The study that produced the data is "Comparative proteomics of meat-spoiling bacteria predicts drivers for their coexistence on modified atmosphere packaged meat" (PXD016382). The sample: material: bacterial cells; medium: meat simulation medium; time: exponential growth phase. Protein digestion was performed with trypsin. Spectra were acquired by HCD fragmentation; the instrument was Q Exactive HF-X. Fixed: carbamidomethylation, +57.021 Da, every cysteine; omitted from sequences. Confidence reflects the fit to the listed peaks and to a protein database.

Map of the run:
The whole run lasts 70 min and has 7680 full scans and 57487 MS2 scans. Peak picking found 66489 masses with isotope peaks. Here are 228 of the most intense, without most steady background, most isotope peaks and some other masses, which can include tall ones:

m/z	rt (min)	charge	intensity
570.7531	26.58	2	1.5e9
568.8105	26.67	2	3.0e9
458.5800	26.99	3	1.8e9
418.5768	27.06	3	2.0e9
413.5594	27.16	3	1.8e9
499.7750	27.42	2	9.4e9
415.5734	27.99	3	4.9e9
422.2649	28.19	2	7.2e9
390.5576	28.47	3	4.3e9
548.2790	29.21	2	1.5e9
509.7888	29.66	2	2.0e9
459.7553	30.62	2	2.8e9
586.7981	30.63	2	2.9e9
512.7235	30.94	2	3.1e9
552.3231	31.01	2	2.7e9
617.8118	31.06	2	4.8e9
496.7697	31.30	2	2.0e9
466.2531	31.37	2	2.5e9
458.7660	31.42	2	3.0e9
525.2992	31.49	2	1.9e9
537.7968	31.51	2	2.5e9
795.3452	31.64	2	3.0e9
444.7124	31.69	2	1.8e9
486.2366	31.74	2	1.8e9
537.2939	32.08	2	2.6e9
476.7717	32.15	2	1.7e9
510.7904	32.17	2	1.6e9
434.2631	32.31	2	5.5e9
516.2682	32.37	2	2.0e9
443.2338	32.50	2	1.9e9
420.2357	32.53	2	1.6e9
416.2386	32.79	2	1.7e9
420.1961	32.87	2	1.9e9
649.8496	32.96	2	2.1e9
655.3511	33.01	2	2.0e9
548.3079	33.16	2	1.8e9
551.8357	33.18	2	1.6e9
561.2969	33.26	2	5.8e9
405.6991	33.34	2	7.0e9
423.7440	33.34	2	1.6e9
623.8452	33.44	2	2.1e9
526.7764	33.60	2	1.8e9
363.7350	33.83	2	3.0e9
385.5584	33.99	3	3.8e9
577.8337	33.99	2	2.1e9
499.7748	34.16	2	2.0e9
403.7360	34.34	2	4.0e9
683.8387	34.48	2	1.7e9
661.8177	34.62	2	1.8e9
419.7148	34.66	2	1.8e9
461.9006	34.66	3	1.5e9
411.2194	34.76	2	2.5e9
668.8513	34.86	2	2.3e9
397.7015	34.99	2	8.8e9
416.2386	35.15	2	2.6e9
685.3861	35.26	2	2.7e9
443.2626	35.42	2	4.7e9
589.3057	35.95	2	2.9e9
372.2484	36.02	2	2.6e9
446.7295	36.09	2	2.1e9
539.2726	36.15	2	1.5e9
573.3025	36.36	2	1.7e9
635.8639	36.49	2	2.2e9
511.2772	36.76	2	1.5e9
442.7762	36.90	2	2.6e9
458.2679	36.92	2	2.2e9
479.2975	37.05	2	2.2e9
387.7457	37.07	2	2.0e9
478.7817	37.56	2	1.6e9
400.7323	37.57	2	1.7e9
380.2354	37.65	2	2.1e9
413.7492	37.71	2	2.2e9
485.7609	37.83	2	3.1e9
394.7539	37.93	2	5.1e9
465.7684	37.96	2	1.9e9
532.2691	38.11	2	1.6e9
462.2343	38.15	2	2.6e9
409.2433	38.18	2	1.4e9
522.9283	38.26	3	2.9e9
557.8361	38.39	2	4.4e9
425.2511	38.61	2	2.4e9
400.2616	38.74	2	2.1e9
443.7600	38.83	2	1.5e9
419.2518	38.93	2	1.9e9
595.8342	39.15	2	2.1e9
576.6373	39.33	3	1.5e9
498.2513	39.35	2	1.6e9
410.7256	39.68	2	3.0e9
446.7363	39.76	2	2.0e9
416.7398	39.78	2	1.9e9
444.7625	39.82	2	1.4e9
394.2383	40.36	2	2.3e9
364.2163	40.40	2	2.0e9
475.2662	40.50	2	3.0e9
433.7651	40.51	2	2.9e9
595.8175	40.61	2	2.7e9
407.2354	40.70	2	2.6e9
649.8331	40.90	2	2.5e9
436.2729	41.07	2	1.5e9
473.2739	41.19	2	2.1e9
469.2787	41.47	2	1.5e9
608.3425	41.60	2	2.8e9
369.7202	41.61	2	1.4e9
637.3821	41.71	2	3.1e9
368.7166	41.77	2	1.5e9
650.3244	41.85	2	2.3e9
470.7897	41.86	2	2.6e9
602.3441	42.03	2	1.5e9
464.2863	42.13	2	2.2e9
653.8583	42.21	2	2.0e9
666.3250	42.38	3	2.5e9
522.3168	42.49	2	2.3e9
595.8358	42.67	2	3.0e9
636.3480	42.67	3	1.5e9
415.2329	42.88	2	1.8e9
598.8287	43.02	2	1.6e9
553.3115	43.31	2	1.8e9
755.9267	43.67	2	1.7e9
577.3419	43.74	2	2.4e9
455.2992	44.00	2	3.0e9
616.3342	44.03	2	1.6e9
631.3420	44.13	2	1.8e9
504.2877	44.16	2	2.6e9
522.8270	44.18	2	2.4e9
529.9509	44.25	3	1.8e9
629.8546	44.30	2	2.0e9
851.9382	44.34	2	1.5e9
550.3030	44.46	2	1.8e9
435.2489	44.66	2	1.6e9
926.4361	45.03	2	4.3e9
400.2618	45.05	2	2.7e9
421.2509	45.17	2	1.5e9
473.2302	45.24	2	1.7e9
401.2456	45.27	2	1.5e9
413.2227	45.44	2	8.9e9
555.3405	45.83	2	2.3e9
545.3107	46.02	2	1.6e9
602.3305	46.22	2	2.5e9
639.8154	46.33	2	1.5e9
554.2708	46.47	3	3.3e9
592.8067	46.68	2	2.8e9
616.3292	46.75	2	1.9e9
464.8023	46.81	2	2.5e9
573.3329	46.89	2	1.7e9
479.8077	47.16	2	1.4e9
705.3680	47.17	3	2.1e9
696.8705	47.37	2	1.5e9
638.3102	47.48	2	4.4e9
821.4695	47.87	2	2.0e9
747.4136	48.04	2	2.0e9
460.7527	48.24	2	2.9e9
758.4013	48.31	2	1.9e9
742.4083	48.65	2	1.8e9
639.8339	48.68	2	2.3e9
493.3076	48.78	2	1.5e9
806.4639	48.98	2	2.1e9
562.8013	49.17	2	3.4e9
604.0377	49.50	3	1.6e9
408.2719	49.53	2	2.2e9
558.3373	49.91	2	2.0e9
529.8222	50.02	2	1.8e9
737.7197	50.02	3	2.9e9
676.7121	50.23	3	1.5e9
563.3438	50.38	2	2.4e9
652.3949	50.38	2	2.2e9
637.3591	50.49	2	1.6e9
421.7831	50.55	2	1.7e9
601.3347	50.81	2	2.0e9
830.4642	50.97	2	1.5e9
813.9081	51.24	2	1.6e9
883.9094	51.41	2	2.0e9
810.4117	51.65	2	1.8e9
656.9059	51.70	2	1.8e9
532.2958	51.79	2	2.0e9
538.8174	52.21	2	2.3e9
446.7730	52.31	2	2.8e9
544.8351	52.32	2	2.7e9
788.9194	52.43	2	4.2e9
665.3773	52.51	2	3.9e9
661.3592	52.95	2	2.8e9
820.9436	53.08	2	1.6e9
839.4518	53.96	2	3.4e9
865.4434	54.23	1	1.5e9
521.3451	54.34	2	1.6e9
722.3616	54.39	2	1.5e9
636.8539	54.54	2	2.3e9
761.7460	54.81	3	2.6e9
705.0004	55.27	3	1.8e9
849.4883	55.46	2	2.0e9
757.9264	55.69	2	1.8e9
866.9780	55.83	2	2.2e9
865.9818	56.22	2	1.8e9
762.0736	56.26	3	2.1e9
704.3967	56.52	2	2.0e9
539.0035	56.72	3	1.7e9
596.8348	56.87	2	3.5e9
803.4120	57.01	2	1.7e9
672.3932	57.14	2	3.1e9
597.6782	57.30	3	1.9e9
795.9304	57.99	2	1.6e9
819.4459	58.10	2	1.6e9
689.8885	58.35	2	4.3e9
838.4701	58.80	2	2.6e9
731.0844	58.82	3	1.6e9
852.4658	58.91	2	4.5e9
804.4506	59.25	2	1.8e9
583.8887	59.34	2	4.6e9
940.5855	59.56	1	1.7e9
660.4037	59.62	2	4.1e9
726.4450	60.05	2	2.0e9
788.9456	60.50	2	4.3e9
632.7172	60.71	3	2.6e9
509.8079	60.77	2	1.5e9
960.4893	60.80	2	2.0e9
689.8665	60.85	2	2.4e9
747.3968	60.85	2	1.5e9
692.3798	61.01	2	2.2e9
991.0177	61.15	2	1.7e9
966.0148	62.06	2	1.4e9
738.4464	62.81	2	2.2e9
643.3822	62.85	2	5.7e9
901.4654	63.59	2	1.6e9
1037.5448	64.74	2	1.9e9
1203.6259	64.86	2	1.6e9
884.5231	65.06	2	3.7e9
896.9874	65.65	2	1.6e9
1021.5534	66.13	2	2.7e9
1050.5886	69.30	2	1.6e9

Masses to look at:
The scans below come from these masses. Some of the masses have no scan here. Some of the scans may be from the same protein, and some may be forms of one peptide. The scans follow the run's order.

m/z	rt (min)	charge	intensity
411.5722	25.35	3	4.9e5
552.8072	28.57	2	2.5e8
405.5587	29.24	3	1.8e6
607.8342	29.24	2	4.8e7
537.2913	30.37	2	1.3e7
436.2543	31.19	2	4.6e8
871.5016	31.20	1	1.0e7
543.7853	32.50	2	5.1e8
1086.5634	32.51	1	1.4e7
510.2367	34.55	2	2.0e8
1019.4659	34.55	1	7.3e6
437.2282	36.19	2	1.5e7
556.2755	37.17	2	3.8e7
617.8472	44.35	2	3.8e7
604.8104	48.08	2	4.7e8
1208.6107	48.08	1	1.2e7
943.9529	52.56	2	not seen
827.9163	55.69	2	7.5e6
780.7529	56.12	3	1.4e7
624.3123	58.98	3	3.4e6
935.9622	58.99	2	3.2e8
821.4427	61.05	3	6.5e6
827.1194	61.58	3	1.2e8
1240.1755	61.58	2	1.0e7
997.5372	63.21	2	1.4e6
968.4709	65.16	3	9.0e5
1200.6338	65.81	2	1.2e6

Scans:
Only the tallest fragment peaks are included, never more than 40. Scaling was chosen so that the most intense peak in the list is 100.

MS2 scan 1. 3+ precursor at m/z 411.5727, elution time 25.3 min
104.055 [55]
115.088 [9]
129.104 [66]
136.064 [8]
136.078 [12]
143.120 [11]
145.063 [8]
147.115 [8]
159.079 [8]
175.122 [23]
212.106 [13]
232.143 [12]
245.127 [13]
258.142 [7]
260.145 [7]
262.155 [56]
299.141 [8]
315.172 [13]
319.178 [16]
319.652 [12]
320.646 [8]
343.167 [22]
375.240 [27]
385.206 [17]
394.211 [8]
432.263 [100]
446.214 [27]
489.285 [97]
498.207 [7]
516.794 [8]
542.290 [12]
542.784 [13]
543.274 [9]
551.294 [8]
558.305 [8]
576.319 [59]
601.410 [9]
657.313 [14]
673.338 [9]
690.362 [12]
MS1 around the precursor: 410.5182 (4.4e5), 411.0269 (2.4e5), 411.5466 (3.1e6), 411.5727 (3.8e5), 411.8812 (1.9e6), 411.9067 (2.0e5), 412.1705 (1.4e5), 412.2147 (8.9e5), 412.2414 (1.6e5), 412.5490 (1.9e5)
Peaks accounted for:
ion	m/z
y1	147.115
y6	601.410
y10 2+	516.794
y11-H2O 2+	558.305
Peptide matches:
#1 VTSDTQAAALKK	90%
From: peptidylprolyl isomerase (BTBSAS_90081, A0A1D2KYS8)

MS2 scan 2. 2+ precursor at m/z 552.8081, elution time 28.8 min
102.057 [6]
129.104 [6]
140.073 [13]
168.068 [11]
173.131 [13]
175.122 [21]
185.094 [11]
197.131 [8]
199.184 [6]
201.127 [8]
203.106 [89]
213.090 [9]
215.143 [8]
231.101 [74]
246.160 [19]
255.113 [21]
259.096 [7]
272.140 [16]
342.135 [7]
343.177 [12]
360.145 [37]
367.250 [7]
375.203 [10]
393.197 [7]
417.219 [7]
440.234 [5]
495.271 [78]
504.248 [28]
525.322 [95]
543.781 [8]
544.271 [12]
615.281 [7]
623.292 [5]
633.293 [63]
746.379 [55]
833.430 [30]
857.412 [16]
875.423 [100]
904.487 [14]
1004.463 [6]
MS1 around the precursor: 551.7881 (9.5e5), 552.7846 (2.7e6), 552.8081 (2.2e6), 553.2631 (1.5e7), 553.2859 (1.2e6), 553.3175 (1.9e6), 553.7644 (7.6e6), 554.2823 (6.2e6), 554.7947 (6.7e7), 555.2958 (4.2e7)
Peaks accounted for:
ion	m/z
y9	904.487
b2	201.127
a2	173.131
Peptide matches:
#1 VTSDTQAAALK	60%
From: peptidylprolyl isomerase (BTBSAS_90081, A0A1D2KYS8), if the peptide is right

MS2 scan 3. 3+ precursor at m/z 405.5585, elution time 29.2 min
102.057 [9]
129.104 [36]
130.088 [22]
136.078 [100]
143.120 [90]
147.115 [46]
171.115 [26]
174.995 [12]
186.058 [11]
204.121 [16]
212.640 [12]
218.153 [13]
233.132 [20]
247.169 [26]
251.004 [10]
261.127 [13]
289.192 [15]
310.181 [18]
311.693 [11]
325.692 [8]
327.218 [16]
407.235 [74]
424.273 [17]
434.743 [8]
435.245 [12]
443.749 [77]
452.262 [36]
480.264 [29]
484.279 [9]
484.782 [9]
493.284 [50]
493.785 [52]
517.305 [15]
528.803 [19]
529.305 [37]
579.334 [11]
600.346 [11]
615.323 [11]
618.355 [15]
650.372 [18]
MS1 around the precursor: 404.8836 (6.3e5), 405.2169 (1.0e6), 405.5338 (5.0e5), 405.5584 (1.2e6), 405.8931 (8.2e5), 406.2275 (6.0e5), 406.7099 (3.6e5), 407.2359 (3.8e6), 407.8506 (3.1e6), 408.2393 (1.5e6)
Peaks accounted for:
ion	m/z
y1	147.115
y2	218.153
y3	289.192
y4	452.262
y5	615.323
b5	529.305
b6	600.346
y1-H2O	129.104
y1-NH3	130.088
imm(E)	102.057
imm(Y)	136.078
Peptide matches:
#1 KAVTEAYYAAK	99%
From: peptidylprolyl isomerase (BTBSAS_90081, A0A1D2KYS8)

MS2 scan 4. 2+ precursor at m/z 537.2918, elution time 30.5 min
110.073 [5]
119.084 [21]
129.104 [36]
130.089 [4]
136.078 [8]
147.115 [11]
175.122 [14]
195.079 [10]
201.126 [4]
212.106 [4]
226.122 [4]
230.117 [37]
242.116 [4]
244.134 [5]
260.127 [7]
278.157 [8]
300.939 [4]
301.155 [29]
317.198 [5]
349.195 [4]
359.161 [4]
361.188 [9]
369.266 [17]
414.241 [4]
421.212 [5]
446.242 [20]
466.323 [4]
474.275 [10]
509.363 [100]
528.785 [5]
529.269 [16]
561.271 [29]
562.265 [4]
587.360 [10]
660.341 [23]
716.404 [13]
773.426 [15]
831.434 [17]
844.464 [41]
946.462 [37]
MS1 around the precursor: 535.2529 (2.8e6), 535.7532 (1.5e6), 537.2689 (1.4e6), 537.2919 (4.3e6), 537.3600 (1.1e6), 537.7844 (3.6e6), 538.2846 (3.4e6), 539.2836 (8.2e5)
Peaks accounted for:
ion	m/z
y1	175.122
y3	317.198
y4	446.242
y5	561.271
y6	660.341
y7	773.426
y8	844.464
b2	230.117
b3	301.155
b4	414.241
b2-H2O	212.106
Peptide matches:
#1 TQALVN[Deamidated]EAAR	99%
From: peptidylprolyl isomerase (BTBSAS_90081, A0A1D2KYS8)

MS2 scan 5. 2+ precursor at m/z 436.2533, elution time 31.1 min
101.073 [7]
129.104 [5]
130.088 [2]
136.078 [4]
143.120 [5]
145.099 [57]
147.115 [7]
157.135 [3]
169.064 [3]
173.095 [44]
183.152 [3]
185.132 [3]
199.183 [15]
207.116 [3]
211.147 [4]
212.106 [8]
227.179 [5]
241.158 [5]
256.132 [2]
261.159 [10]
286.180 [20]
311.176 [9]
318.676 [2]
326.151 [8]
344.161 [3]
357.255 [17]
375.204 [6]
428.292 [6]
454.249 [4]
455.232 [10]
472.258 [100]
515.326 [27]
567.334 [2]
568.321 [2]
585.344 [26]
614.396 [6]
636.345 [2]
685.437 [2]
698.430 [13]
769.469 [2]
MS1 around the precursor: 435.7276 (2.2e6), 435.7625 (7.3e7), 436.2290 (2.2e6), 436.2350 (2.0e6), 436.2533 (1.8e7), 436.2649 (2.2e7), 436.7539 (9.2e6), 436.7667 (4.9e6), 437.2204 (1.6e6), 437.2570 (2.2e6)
Peaks accounted for:
ion	m/z
y1	147.115
y3	357.255
y4	428.292
y5	515.326
y6	614.396
y7	685.437
y1-H2O	129.104
y1-NH3	130.088
b2-H2O	169.064
Peptide matches:
#1 EGAVSAPIK	99%
From: peptidylprolyl isomerase (BTBSAS_90081, A0A1D2KYS8)
Probable co-eluting peptide: TAIIPNNK/2 at m/z 435.76, with b2 173.095, y2 261.159, b3 286.180, y3 375.204, y4 472.258, y5 585.344, y6 698.430, y7 769.469

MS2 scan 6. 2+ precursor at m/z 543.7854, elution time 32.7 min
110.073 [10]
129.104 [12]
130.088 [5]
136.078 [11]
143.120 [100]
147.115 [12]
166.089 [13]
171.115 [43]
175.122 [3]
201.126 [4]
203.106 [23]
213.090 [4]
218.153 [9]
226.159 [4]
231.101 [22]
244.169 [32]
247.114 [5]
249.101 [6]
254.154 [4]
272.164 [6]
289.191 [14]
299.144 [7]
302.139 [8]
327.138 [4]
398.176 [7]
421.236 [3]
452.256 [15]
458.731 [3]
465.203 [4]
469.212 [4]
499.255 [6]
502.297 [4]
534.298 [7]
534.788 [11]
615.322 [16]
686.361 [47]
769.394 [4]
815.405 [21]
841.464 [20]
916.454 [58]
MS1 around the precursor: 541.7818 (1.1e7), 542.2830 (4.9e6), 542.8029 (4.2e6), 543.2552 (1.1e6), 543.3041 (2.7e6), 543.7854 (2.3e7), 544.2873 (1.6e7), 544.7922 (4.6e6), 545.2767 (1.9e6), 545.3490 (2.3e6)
Compared with scan 3, this peptide measures about 128.10 Da lighter. Recurring here: scan 3's y1, y2, y3, y4 and y5.
Peaks accounted for:
ion	m/z
y1	147.115
y2	218.153
y3	289.191
y4	452.256
y5	615.322
y6	686.361
y7	815.405
y8	916.454
y8 2+	458.731
b2	171.115
b3	272.164
y1-H2O	129.104
y1-NH3	130.088
y2-NH3	201.126
y9-H2O 2+	499.255
b3-H2O	254.154
a2	143.120
a3	244.169
TE-CO internal	203.106
TE-H2O internal	213.090
TE internal	231.101
YY-CO internal	299.144
TEA internal	302.139
YY internal	327.138
AYY internal	398.176
TEAY internal	465.203
AYYA internal	469.212
imm(Y)	136.078
Peptide matches:
#1 AVTEAYYAAK	99%
From: peptidylprolyl isomerase (BTBSAS_90081, A0A1D2KYS8)

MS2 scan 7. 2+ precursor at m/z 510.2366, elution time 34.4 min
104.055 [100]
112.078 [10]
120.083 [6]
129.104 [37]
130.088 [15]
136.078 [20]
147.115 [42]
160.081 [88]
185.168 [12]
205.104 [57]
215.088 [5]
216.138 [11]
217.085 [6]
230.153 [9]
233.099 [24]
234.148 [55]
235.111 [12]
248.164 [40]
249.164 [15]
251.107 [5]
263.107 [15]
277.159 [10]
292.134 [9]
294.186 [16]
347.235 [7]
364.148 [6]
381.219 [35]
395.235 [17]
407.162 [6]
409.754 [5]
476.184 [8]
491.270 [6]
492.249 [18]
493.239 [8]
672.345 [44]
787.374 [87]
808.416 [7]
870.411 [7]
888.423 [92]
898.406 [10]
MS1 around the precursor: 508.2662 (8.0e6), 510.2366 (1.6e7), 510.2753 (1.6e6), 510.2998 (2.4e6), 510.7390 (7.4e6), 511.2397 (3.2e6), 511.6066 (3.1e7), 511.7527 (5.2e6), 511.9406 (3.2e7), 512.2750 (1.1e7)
Peaks accounted for:
ion	m/z
y1	147.115
y2	294.186
y3	381.219
y5	672.345
y6	787.374
y7	888.423
b2	233.099
y1-H2O	129.104
y1-NH3	130.088
y2-NH3	277.159
y4-H2O	491.270
y4-NH3	492.249
y7-H2O	870.411
b2-H2O	215.088
a2	205.104
TD internal	217.085
SF internal	235.111
YQ internal	292.134
DYQ internal	407.162
imm(M)	104.055
imm(F)	120.083
imm(Y)	136.078
Peptide matches:
#1 MTDYQSFK	99%
From: Glycine cleavage system H protein (gcvH, A0A1D2LX22)

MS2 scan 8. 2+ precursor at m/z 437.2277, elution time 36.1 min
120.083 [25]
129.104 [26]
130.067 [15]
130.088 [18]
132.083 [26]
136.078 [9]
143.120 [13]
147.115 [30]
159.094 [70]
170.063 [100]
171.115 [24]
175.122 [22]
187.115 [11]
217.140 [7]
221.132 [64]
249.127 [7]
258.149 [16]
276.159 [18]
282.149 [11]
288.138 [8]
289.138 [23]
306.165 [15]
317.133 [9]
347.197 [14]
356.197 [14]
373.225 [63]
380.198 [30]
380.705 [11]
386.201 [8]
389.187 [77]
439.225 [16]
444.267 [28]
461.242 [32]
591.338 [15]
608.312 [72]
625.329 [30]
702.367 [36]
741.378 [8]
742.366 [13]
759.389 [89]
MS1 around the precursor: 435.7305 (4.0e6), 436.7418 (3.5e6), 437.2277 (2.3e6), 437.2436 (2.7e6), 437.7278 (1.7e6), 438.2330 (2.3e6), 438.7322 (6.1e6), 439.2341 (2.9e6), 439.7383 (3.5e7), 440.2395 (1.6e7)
Peaks accounted for:
ion	m/z
y1	147.115
y2	276.159
y3	439.225
y5	625.329
b2	249.127
y1-H2O	129.104
y1-NH3	130.088
y2-H2O	258.149
a2	221.132
imm(F)	120.083
imm(Y)	136.078
Peptide matches:
#1 TFSVYEK	98%
From: 3-dehydroquinate synthase (aroB, A0A1D2LLQ3)

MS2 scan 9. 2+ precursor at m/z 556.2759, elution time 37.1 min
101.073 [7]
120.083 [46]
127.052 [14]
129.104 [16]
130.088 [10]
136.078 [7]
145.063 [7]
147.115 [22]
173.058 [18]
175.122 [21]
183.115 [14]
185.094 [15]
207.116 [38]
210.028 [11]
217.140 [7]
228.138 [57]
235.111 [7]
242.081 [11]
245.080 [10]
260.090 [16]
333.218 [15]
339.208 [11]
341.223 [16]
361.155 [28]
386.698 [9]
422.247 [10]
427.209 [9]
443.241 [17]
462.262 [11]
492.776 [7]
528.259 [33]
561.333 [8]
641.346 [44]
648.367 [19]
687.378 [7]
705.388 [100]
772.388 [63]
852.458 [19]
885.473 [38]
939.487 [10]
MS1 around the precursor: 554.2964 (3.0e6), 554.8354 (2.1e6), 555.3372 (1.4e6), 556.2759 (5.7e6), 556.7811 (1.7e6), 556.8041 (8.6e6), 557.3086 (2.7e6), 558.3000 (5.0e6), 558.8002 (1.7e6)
Peaks accounted for:
ion	m/z
y1	147.115
y3	333.218
y4	462.262
y5	561.333
y6	648.367
y7	705.388
y8	852.458
y9	939.487
b2	173.058
b3	260.090
y1-H2O	129.104
y1-NH3	130.088
y7-H2O	687.378
b3-H2O	242.081
a2	145.063
imm(F)	120.083
Peptide matches:
#1 GDSFGSVESVK	99%
From: Glycine cleavage system H protein (gcvH, A0A1D2LX22)
Probable co-eluting peptide: GAVLMITHDR/2 at m/z 556.81, with y1 175.122, b3 228.138, b4 341.223, y3 427.209, y4 528.259, y5 641.346, y6 772.388, y7 885.473

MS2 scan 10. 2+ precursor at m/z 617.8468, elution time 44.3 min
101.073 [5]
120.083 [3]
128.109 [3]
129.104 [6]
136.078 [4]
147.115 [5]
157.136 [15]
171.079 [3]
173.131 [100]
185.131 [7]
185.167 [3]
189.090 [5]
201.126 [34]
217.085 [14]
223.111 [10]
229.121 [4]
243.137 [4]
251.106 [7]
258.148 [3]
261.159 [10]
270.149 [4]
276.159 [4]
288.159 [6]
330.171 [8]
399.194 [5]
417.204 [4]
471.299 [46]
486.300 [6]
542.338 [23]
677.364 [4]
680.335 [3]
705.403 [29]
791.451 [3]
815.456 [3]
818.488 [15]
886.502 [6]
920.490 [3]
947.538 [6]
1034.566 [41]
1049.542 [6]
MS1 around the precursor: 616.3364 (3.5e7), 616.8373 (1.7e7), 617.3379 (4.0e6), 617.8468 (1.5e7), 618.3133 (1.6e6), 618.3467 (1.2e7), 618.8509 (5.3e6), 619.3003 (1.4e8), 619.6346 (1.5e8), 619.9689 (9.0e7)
Peaks accounted for:
ion	m/z
y1	147.115
y3	261.159
y5	471.299
y6	542.338
y7	705.403
y8	818.488
y9	947.538
y10	1034.566
b2	201.126
b3	288.159
b4	417.204
y1-H2O	129.104
b3-H2O	270.149
b4-H2O	399.194
a2	173.131
SE-CO internal	189.090
SE internal	217.085
EL internal	243.137
SEL internal	330.171
imm(Y)	136.078
Peptide matches:
#1 TVSELYAPIGGK	99%
From: Glycine cleavage system H protein (gcvH, A0A1D2LX22)

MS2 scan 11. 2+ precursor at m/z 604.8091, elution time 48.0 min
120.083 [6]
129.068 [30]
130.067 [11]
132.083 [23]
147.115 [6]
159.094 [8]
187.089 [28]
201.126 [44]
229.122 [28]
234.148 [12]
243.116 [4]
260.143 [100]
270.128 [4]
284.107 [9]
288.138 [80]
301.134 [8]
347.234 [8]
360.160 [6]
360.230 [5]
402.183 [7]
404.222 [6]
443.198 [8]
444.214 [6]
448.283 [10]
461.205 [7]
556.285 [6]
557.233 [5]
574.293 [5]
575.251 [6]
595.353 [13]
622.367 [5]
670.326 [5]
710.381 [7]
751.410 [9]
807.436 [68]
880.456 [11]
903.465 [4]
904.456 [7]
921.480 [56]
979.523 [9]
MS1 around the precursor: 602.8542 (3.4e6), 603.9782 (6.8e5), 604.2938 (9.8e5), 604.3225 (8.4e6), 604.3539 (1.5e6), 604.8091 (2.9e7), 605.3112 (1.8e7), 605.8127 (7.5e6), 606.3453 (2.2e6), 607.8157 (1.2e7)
Peaks accounted for:
ion	m/z
y1	147.115
y2	234.148
y3	347.234
y4	448.283
y5	595.353
y6	710.381
y7	807.436
y7 2+	404.222
y8	921.480
b2	288.138
b3	402.183
y8-H2O	903.465
y8-NH3	904.456
b2-H2O	270.128
a2	260.143
IS internal	201.126
WN internal	301.134
PDF internal	360.160
PDFTI internal	574.293
imm(F)	120.083
imm(W)	159.094
Peptide matches:
#1 TWNPDFTISK	99%
From: peptidylprolyl isomerase (BTBSAS_90081, A0A1D2KYS8)
Probable co-eluting peptide: DIVEEYVNVK/2 at m/z 604.32, with b2 229.122, y3 360.230, y5 622.367, y6 751.410, y7 880.456, y8 979.523

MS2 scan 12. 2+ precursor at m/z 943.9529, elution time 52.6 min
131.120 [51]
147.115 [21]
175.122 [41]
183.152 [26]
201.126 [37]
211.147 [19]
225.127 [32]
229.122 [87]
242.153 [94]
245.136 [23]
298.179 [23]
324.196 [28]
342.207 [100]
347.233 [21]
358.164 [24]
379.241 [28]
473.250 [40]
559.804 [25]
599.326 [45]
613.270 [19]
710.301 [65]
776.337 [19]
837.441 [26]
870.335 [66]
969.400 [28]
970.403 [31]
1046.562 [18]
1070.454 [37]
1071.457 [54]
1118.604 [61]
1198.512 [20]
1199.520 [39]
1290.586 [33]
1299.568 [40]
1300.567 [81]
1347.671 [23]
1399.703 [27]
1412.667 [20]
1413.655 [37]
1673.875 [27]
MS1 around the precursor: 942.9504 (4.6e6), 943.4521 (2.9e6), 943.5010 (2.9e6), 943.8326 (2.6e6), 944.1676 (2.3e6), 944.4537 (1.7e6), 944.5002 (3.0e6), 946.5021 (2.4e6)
Peaks accounted for:
ion	m/z
y1	147.115
y5	613.270
y6	776.337
y12	1290.586
y14-CH4SO	1412.667
Peptide matches:
#1 AEPLSVTAAEAAYGDM[Oxidation]FK	60%
From: peptidylprolyl isomerase (BTBSAS_90081, A0A1D2KYS8), if the peptide is right

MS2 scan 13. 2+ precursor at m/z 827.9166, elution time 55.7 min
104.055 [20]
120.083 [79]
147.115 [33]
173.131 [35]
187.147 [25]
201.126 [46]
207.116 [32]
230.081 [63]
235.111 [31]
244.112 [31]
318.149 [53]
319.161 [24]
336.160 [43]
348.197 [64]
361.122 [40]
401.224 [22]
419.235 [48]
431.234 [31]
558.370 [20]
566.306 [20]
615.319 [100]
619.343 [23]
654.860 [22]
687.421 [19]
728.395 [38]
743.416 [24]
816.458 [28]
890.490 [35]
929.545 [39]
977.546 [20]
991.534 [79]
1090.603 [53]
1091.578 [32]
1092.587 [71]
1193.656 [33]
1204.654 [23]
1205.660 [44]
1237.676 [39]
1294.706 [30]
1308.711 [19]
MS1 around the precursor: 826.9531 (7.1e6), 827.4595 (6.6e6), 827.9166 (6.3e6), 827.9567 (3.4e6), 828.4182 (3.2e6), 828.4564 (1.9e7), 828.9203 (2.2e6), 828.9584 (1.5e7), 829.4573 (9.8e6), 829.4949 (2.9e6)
Peaks accounted for:
ion	m/z
y1	147.115
y5	558.370
y7	816.458
y8	929.545
y10	1193.656
y11	1294.706
b2	230.081
b3	361.122
imm(M)	104.055
Peptide matches:
#1 NDMTTYLEEGIQIK	99%
From: 3-dehydroquinate synthase (aroB, A0A1D2LLQ3)
Probable co-eluting peptide: SLFAFVTFKPQNEK/2 at m/z 828.46, with b2 201.126, b3 348.197, b4 419.235, b5 566.306, y5 615.319, y6 743.416, y7 890.490, y8 991.534, y9 1090.603, y10 1237.676, y11 1308.711

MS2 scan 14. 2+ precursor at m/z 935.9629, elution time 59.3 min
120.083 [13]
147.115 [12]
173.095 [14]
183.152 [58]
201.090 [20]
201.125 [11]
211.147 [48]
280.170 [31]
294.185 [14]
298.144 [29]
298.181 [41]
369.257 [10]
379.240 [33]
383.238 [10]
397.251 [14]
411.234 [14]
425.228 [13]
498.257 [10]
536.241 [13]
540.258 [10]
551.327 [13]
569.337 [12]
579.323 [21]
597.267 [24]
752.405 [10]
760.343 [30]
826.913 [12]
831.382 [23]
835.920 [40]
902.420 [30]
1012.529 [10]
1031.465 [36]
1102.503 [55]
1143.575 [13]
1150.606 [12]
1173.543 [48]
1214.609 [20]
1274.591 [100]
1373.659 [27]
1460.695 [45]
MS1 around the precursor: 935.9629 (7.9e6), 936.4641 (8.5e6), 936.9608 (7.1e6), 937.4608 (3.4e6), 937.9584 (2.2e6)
Peaks accounted for:
ion	m/z
y1	147.115
y2	294.185
y3	425.228
y4	540.258
y6	760.343
y7	831.382
y8	902.420
y9	1031.465
y10	1102.503
y11	1173.543
y12	1274.591
y13	1373.659
y14	1460.695
y16 2+	835.920
b2	201.090
b3	298.144
b4	411.234
y16-H2O 2+	826.913
b6-H2O	579.323
a2	173.095
a4	383.238
PL-CO internal	183.152
LS internal	201.125
PL internal	211.147
PLS-H2O internal	280.170
PLS internal	298.181
PLSV internal	397.251
PLSVTA internal	569.337
imm(F)	120.083
Peptide matches:
#1 AEPLSVTAAEAAYGDMFK	99%
From: peptidylprolyl isomerase (BTBSAS_90081, A0A1D2KYS8)

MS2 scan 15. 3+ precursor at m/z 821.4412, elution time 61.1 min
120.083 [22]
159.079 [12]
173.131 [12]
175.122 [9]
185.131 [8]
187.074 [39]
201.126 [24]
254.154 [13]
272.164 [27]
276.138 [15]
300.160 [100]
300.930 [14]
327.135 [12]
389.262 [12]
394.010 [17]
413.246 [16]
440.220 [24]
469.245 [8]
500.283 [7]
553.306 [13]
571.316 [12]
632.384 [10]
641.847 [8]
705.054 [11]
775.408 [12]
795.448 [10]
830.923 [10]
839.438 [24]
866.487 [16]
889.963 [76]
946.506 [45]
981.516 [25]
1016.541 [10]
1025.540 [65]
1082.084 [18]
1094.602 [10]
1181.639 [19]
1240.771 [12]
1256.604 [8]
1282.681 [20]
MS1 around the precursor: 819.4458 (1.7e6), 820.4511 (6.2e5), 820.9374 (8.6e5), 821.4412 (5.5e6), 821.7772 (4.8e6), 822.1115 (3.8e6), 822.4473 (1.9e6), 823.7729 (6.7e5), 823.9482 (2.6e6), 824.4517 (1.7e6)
Peaks accounted for:
ion	m/z
y1	175.122
y5	632.384
y6	795.448
y7	866.487
y8	981.516
y9	1094.602
y10	1181.639
y11	1282.681
y11 2+	641.847
y14 2+	775.408
y15 2+	839.438
y16 2+	889.963
y17 2+	946.506
y19 2+	1025.540
y20 2+	1082.084
b2	187.074
b3	300.160
b4	413.246
b5	500.283
b6	571.316
y15-NH3 2+	830.923
y19-H2O 2+	1016.541
b6-H2O	553.306
a2	159.079
a3	272.164
LS-CO internal	173.131
AL internal	185.131
LS internal	201.126
TQN[Ammonia-loss] internal	327.135
LTQN[Ammonia-loss] internal	440.220
Peptide matches:
#1 DALLSALTQN[Ammonia-loss]GITSIDAYKDTLR	70%
From: peptidylprolyl isomerase (BTBSAS_90081, A0A1D2KYS8), if the peptide is right

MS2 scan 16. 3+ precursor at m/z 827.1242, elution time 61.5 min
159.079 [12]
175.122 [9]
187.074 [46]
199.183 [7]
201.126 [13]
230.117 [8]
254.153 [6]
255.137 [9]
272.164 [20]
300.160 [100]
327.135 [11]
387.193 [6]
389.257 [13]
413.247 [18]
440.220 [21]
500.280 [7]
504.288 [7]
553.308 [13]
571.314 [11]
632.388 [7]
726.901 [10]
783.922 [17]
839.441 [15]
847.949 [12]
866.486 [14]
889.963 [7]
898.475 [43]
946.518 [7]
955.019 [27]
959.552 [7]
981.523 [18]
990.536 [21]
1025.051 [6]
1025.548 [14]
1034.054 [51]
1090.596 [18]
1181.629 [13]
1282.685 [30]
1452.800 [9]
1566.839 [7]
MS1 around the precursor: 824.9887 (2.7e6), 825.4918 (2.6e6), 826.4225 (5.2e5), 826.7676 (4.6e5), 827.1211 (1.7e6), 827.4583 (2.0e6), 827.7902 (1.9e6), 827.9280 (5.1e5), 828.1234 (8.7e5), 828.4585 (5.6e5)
Peaks accounted for:
ion	m/z
y1	175.122
y3	389.257
y4	504.288
y5	632.388
y7	866.486
y8	981.523
y10	1181.629
y11	1282.685
y13	1452.800
y13 2+	726.901
y14	1566.839
y14 2+	783.922
y15 2+	847.949
y16 2+	898.475
y17 2+	955.019
y18 2+	990.536
y19 2+	1034.054
y20 2+	1090.596
b2	187.074
b3	300.160
b4	413.247
b5	500.280
b6	571.314
y15-NH3 2+	839.441
y16-NH3 2+	889.963
y19-H2O 2+	1025.051
y19-NH3 2+	1025.548
b6-H2O	553.308
a2	159.079
a3	272.164
LS internal	201.126
TQ internal	230.117
SIDA internal	387.193
Peptide matches:
#1 DALLSALTQNGITSIDAYKDTLR	90%
From: peptidylprolyl isomerase (BTBSAS_90081, A0A1D2KYS8)

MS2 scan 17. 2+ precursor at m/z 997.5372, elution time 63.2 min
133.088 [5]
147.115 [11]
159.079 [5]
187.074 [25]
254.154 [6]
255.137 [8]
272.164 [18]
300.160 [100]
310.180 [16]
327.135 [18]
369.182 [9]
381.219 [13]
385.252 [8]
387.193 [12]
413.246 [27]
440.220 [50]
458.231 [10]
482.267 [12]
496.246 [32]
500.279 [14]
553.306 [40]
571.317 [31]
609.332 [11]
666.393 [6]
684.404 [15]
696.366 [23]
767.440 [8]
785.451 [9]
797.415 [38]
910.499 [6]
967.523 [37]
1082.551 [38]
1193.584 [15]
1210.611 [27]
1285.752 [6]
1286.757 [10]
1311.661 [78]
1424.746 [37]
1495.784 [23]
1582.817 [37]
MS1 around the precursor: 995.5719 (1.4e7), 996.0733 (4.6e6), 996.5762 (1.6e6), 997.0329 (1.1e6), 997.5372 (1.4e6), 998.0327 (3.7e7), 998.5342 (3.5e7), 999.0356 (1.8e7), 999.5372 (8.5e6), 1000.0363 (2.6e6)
Compared with scan 16, this peptide measures about 485.29 Da lighter. Shared peaks include that scan's b2, b3, b4, b5 and b6. Moved by the same mass: scan 16's y13 to 967.523 (y9 here).
Peaks accounted for:
ion	m/z
y1	147.115
y2	310.180
y3	381.219
y4	496.246
y5	609.332
y6	696.366
y7	797.415
y8	910.499
y9	967.523
b2	187.074
b3	300.160
b4	413.246
b5	500.279
b6	571.317
b7	684.404
b8	785.451
b5-H2O	482.267
b6-H2O	553.306
b7-H2O	666.393
b8-H2O	767.440
a2	159.079
a3	272.164
a4	385.252
SIDA internal	387.193
Peptide matches:
#1 DALLSALTQNGITSIDAYK	99%
From: peptidylprolyl isomerase (BTBSAS_90081, A0A1D2KYS8)

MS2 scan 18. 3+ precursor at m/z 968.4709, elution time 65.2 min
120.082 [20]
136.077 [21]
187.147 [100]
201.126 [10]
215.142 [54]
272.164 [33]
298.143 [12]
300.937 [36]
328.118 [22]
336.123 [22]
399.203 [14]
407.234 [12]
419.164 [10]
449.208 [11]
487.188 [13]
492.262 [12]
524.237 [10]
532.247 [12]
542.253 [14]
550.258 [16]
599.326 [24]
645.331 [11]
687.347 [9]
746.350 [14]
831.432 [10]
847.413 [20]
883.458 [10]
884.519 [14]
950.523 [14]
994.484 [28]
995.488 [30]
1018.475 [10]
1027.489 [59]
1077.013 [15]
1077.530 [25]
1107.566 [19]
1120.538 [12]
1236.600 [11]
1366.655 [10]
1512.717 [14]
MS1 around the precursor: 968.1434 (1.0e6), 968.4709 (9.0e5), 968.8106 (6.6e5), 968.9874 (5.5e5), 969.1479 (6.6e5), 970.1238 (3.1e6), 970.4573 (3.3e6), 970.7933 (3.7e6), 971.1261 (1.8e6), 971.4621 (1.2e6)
Peaks accounted for:
ion	m/z
y3	399.203
y6	746.350
y7	847.413
y8	994.484
y9	1107.566
y10	1236.600
y12	1512.717
y17 2+	1027.489
y18 2+	1077.013
y19 2+	1120.538
b2	215.142
b3	272.164
b5	550.258
y17-CH4SO 2+	995.488
y17-H2O 2+	1018.475
b5-H2O	532.247
b6-H2O	645.331
b8-H2O	831.432
a2	187.147
LS internal	201.126
PDD internal	328.118
GYD internal	336.123
LGYD internal	449.208
PDDLT internal	542.253
imm(F)	120.082
imm(Y)	136.077
Peptide matches:
#1 TLGYDLSVPDDLTFEELFTSM[Oxidation]LHDK with an M+1 precursor	98%
From: 3-dehydroquinate synthase (aroB, A0A1D2LLQ3)

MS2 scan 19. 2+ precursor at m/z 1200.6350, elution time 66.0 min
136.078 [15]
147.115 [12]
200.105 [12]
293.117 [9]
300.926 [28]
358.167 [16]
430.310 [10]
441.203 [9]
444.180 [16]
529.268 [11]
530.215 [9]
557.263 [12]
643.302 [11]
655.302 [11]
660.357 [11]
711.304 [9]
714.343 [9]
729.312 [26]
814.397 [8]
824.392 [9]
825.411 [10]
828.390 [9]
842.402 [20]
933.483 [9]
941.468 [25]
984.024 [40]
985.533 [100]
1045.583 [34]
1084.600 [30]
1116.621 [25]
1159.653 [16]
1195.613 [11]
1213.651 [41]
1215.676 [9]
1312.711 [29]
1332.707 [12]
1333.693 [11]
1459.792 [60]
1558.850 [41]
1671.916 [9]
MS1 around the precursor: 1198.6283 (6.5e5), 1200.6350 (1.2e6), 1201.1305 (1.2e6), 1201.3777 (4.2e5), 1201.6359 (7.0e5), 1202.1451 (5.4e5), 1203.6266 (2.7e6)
Peaks accounted for:
ion	m/z
y1	147.115
y4	430.310
y6	660.357
y9	985.533
y10	1084.600
y11	1213.651
y12	1312.711
y13	1459.792
y14	1558.850
y15	1671.916
b2	200.105
b4	444.180
b5	557.263
b7	729.312
b8	842.402
b9	941.468
y11-H2O	1195.613
b7-H2O	711.304
b8-H2O	824.392
a5	529.268
DEL internal	358.167
PEVD internal	441.203
PEVDDV internal	655.302
Peptide matches:
#1 AQDELGDIVFVEVPEVDDVLAK	99%
From: Glycine cleavage system H protein (gcvH, A0A1D2LX22)

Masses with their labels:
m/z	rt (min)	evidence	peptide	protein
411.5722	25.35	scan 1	VTSDTQAAALKK	peptidylprolyl isomerase (A0A1D2KYS8)
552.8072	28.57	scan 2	VTSDTQAAALK (uncertain)	peptidylprolyl isomerase (A0A1D2KYS8), if the peptide is right
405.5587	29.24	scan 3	KAVTEAYYAAK	peptidylprolyl isomerase (A0A1D2KYS8)
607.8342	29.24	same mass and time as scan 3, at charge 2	KAVTEAYYAAK	peptidylprolyl isomerase (A0A1D2KYS8)
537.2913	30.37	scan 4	TQALVN[Deamidated]EAAR	peptidylprolyl isomerase (A0A1D2KYS8)
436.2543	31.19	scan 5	EGAVSAPIK	peptidylprolyl isomerase (A0A1D2KYS8)
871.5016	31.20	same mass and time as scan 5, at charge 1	EGAVSAPIK	peptidylprolyl isomerase (A0A1D2KYS8)
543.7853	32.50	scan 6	AVTEAYYAAK	peptidylprolyl isomerase (A0A1D2KYS8)
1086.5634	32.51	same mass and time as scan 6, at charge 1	AVTEAYYAAK	peptidylprolyl isomerase (A0A1D2KYS8)
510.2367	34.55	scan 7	MTDYQSFK	gcvH
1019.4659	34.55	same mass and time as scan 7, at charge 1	MTDYQSFK	gcvH
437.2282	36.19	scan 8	TFSVYEK	aroB
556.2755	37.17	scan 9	GDSFGSVESVK	gcvH
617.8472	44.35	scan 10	TVSELYAPIGGK	gcvH
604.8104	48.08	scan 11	TWNPDFTISK	peptidylprolyl isomerase (A0A1D2KYS8)
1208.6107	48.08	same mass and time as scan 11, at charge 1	TWNPDFTISK	peptidylprolyl isomerase (A0A1D2KYS8)
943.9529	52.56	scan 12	AEPLSVTAAEAAYGDM[Oxidation]FK (uncertain)	peptidylprolyl isomerase (A0A1D2KYS8), if the peptide is right
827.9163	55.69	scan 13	NDMTTYLEEGIQIK	aroB
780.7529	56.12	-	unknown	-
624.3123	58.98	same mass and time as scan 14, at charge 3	AEPLSVTAAEAAYGDMFK	peptidylprolyl isomerase (A0A1D2KYS8)
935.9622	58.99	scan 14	AEPLSVTAAEAAYGDMFK	peptidylprolyl isomerase (A0A1D2KYS8)
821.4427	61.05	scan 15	DALLSALTQN[Ammonia-loss]GITSIDAYKDTLR (uncertain)	peptidylprolyl isomerase (A0A1D2KYS8), if the peptide is right
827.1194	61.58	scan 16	DALLSALTQNGITSIDAYKDTLR	peptidylprolyl isomerase (A0A1D2KYS8)
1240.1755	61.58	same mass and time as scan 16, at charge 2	DALLSALTQNGITSIDAYKDTLR	peptidylprolyl isomerase (A0A1D2KYS8)
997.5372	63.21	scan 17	DALLSALTQNGITSIDAYK	peptidylprolyl isomerase (A0A1D2KYS8)
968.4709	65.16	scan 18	TLGYDLSVPDDLTFEELFTSM[Oxidation]LHDK with an M+1 precursor	aroB
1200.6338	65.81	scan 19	AQDELGDIVFVEVPEVDDVLAK	gcvH

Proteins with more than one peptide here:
- Scans 1, 3, 4, 5, 6, 11, 14, 16 and 17: 9 peptides of peptidylprolyl isomerase (BTBSAS_90081, A0A1D2KYS8). These scans cover residues 97-129, 146-155, 197-214, 221-229 and 254-276 of its 305 residues. Scans 2, 12 and 15 may belong here too.
- Scans 7, 9, 10 and 19: 4 peptides of Glycine cleavage system H protein (gcvH, A0A1D2LX22). These scans cover residues 1-8 and 31-75 of its 126 residues.
- Scans 8, 13 and 18: 3 peptides of 3-dehydroquinate synthase (aroB, A0A1D2LLQ3). These scans cover residues 79-85, 214-227 and 299-323 of its 359 residues.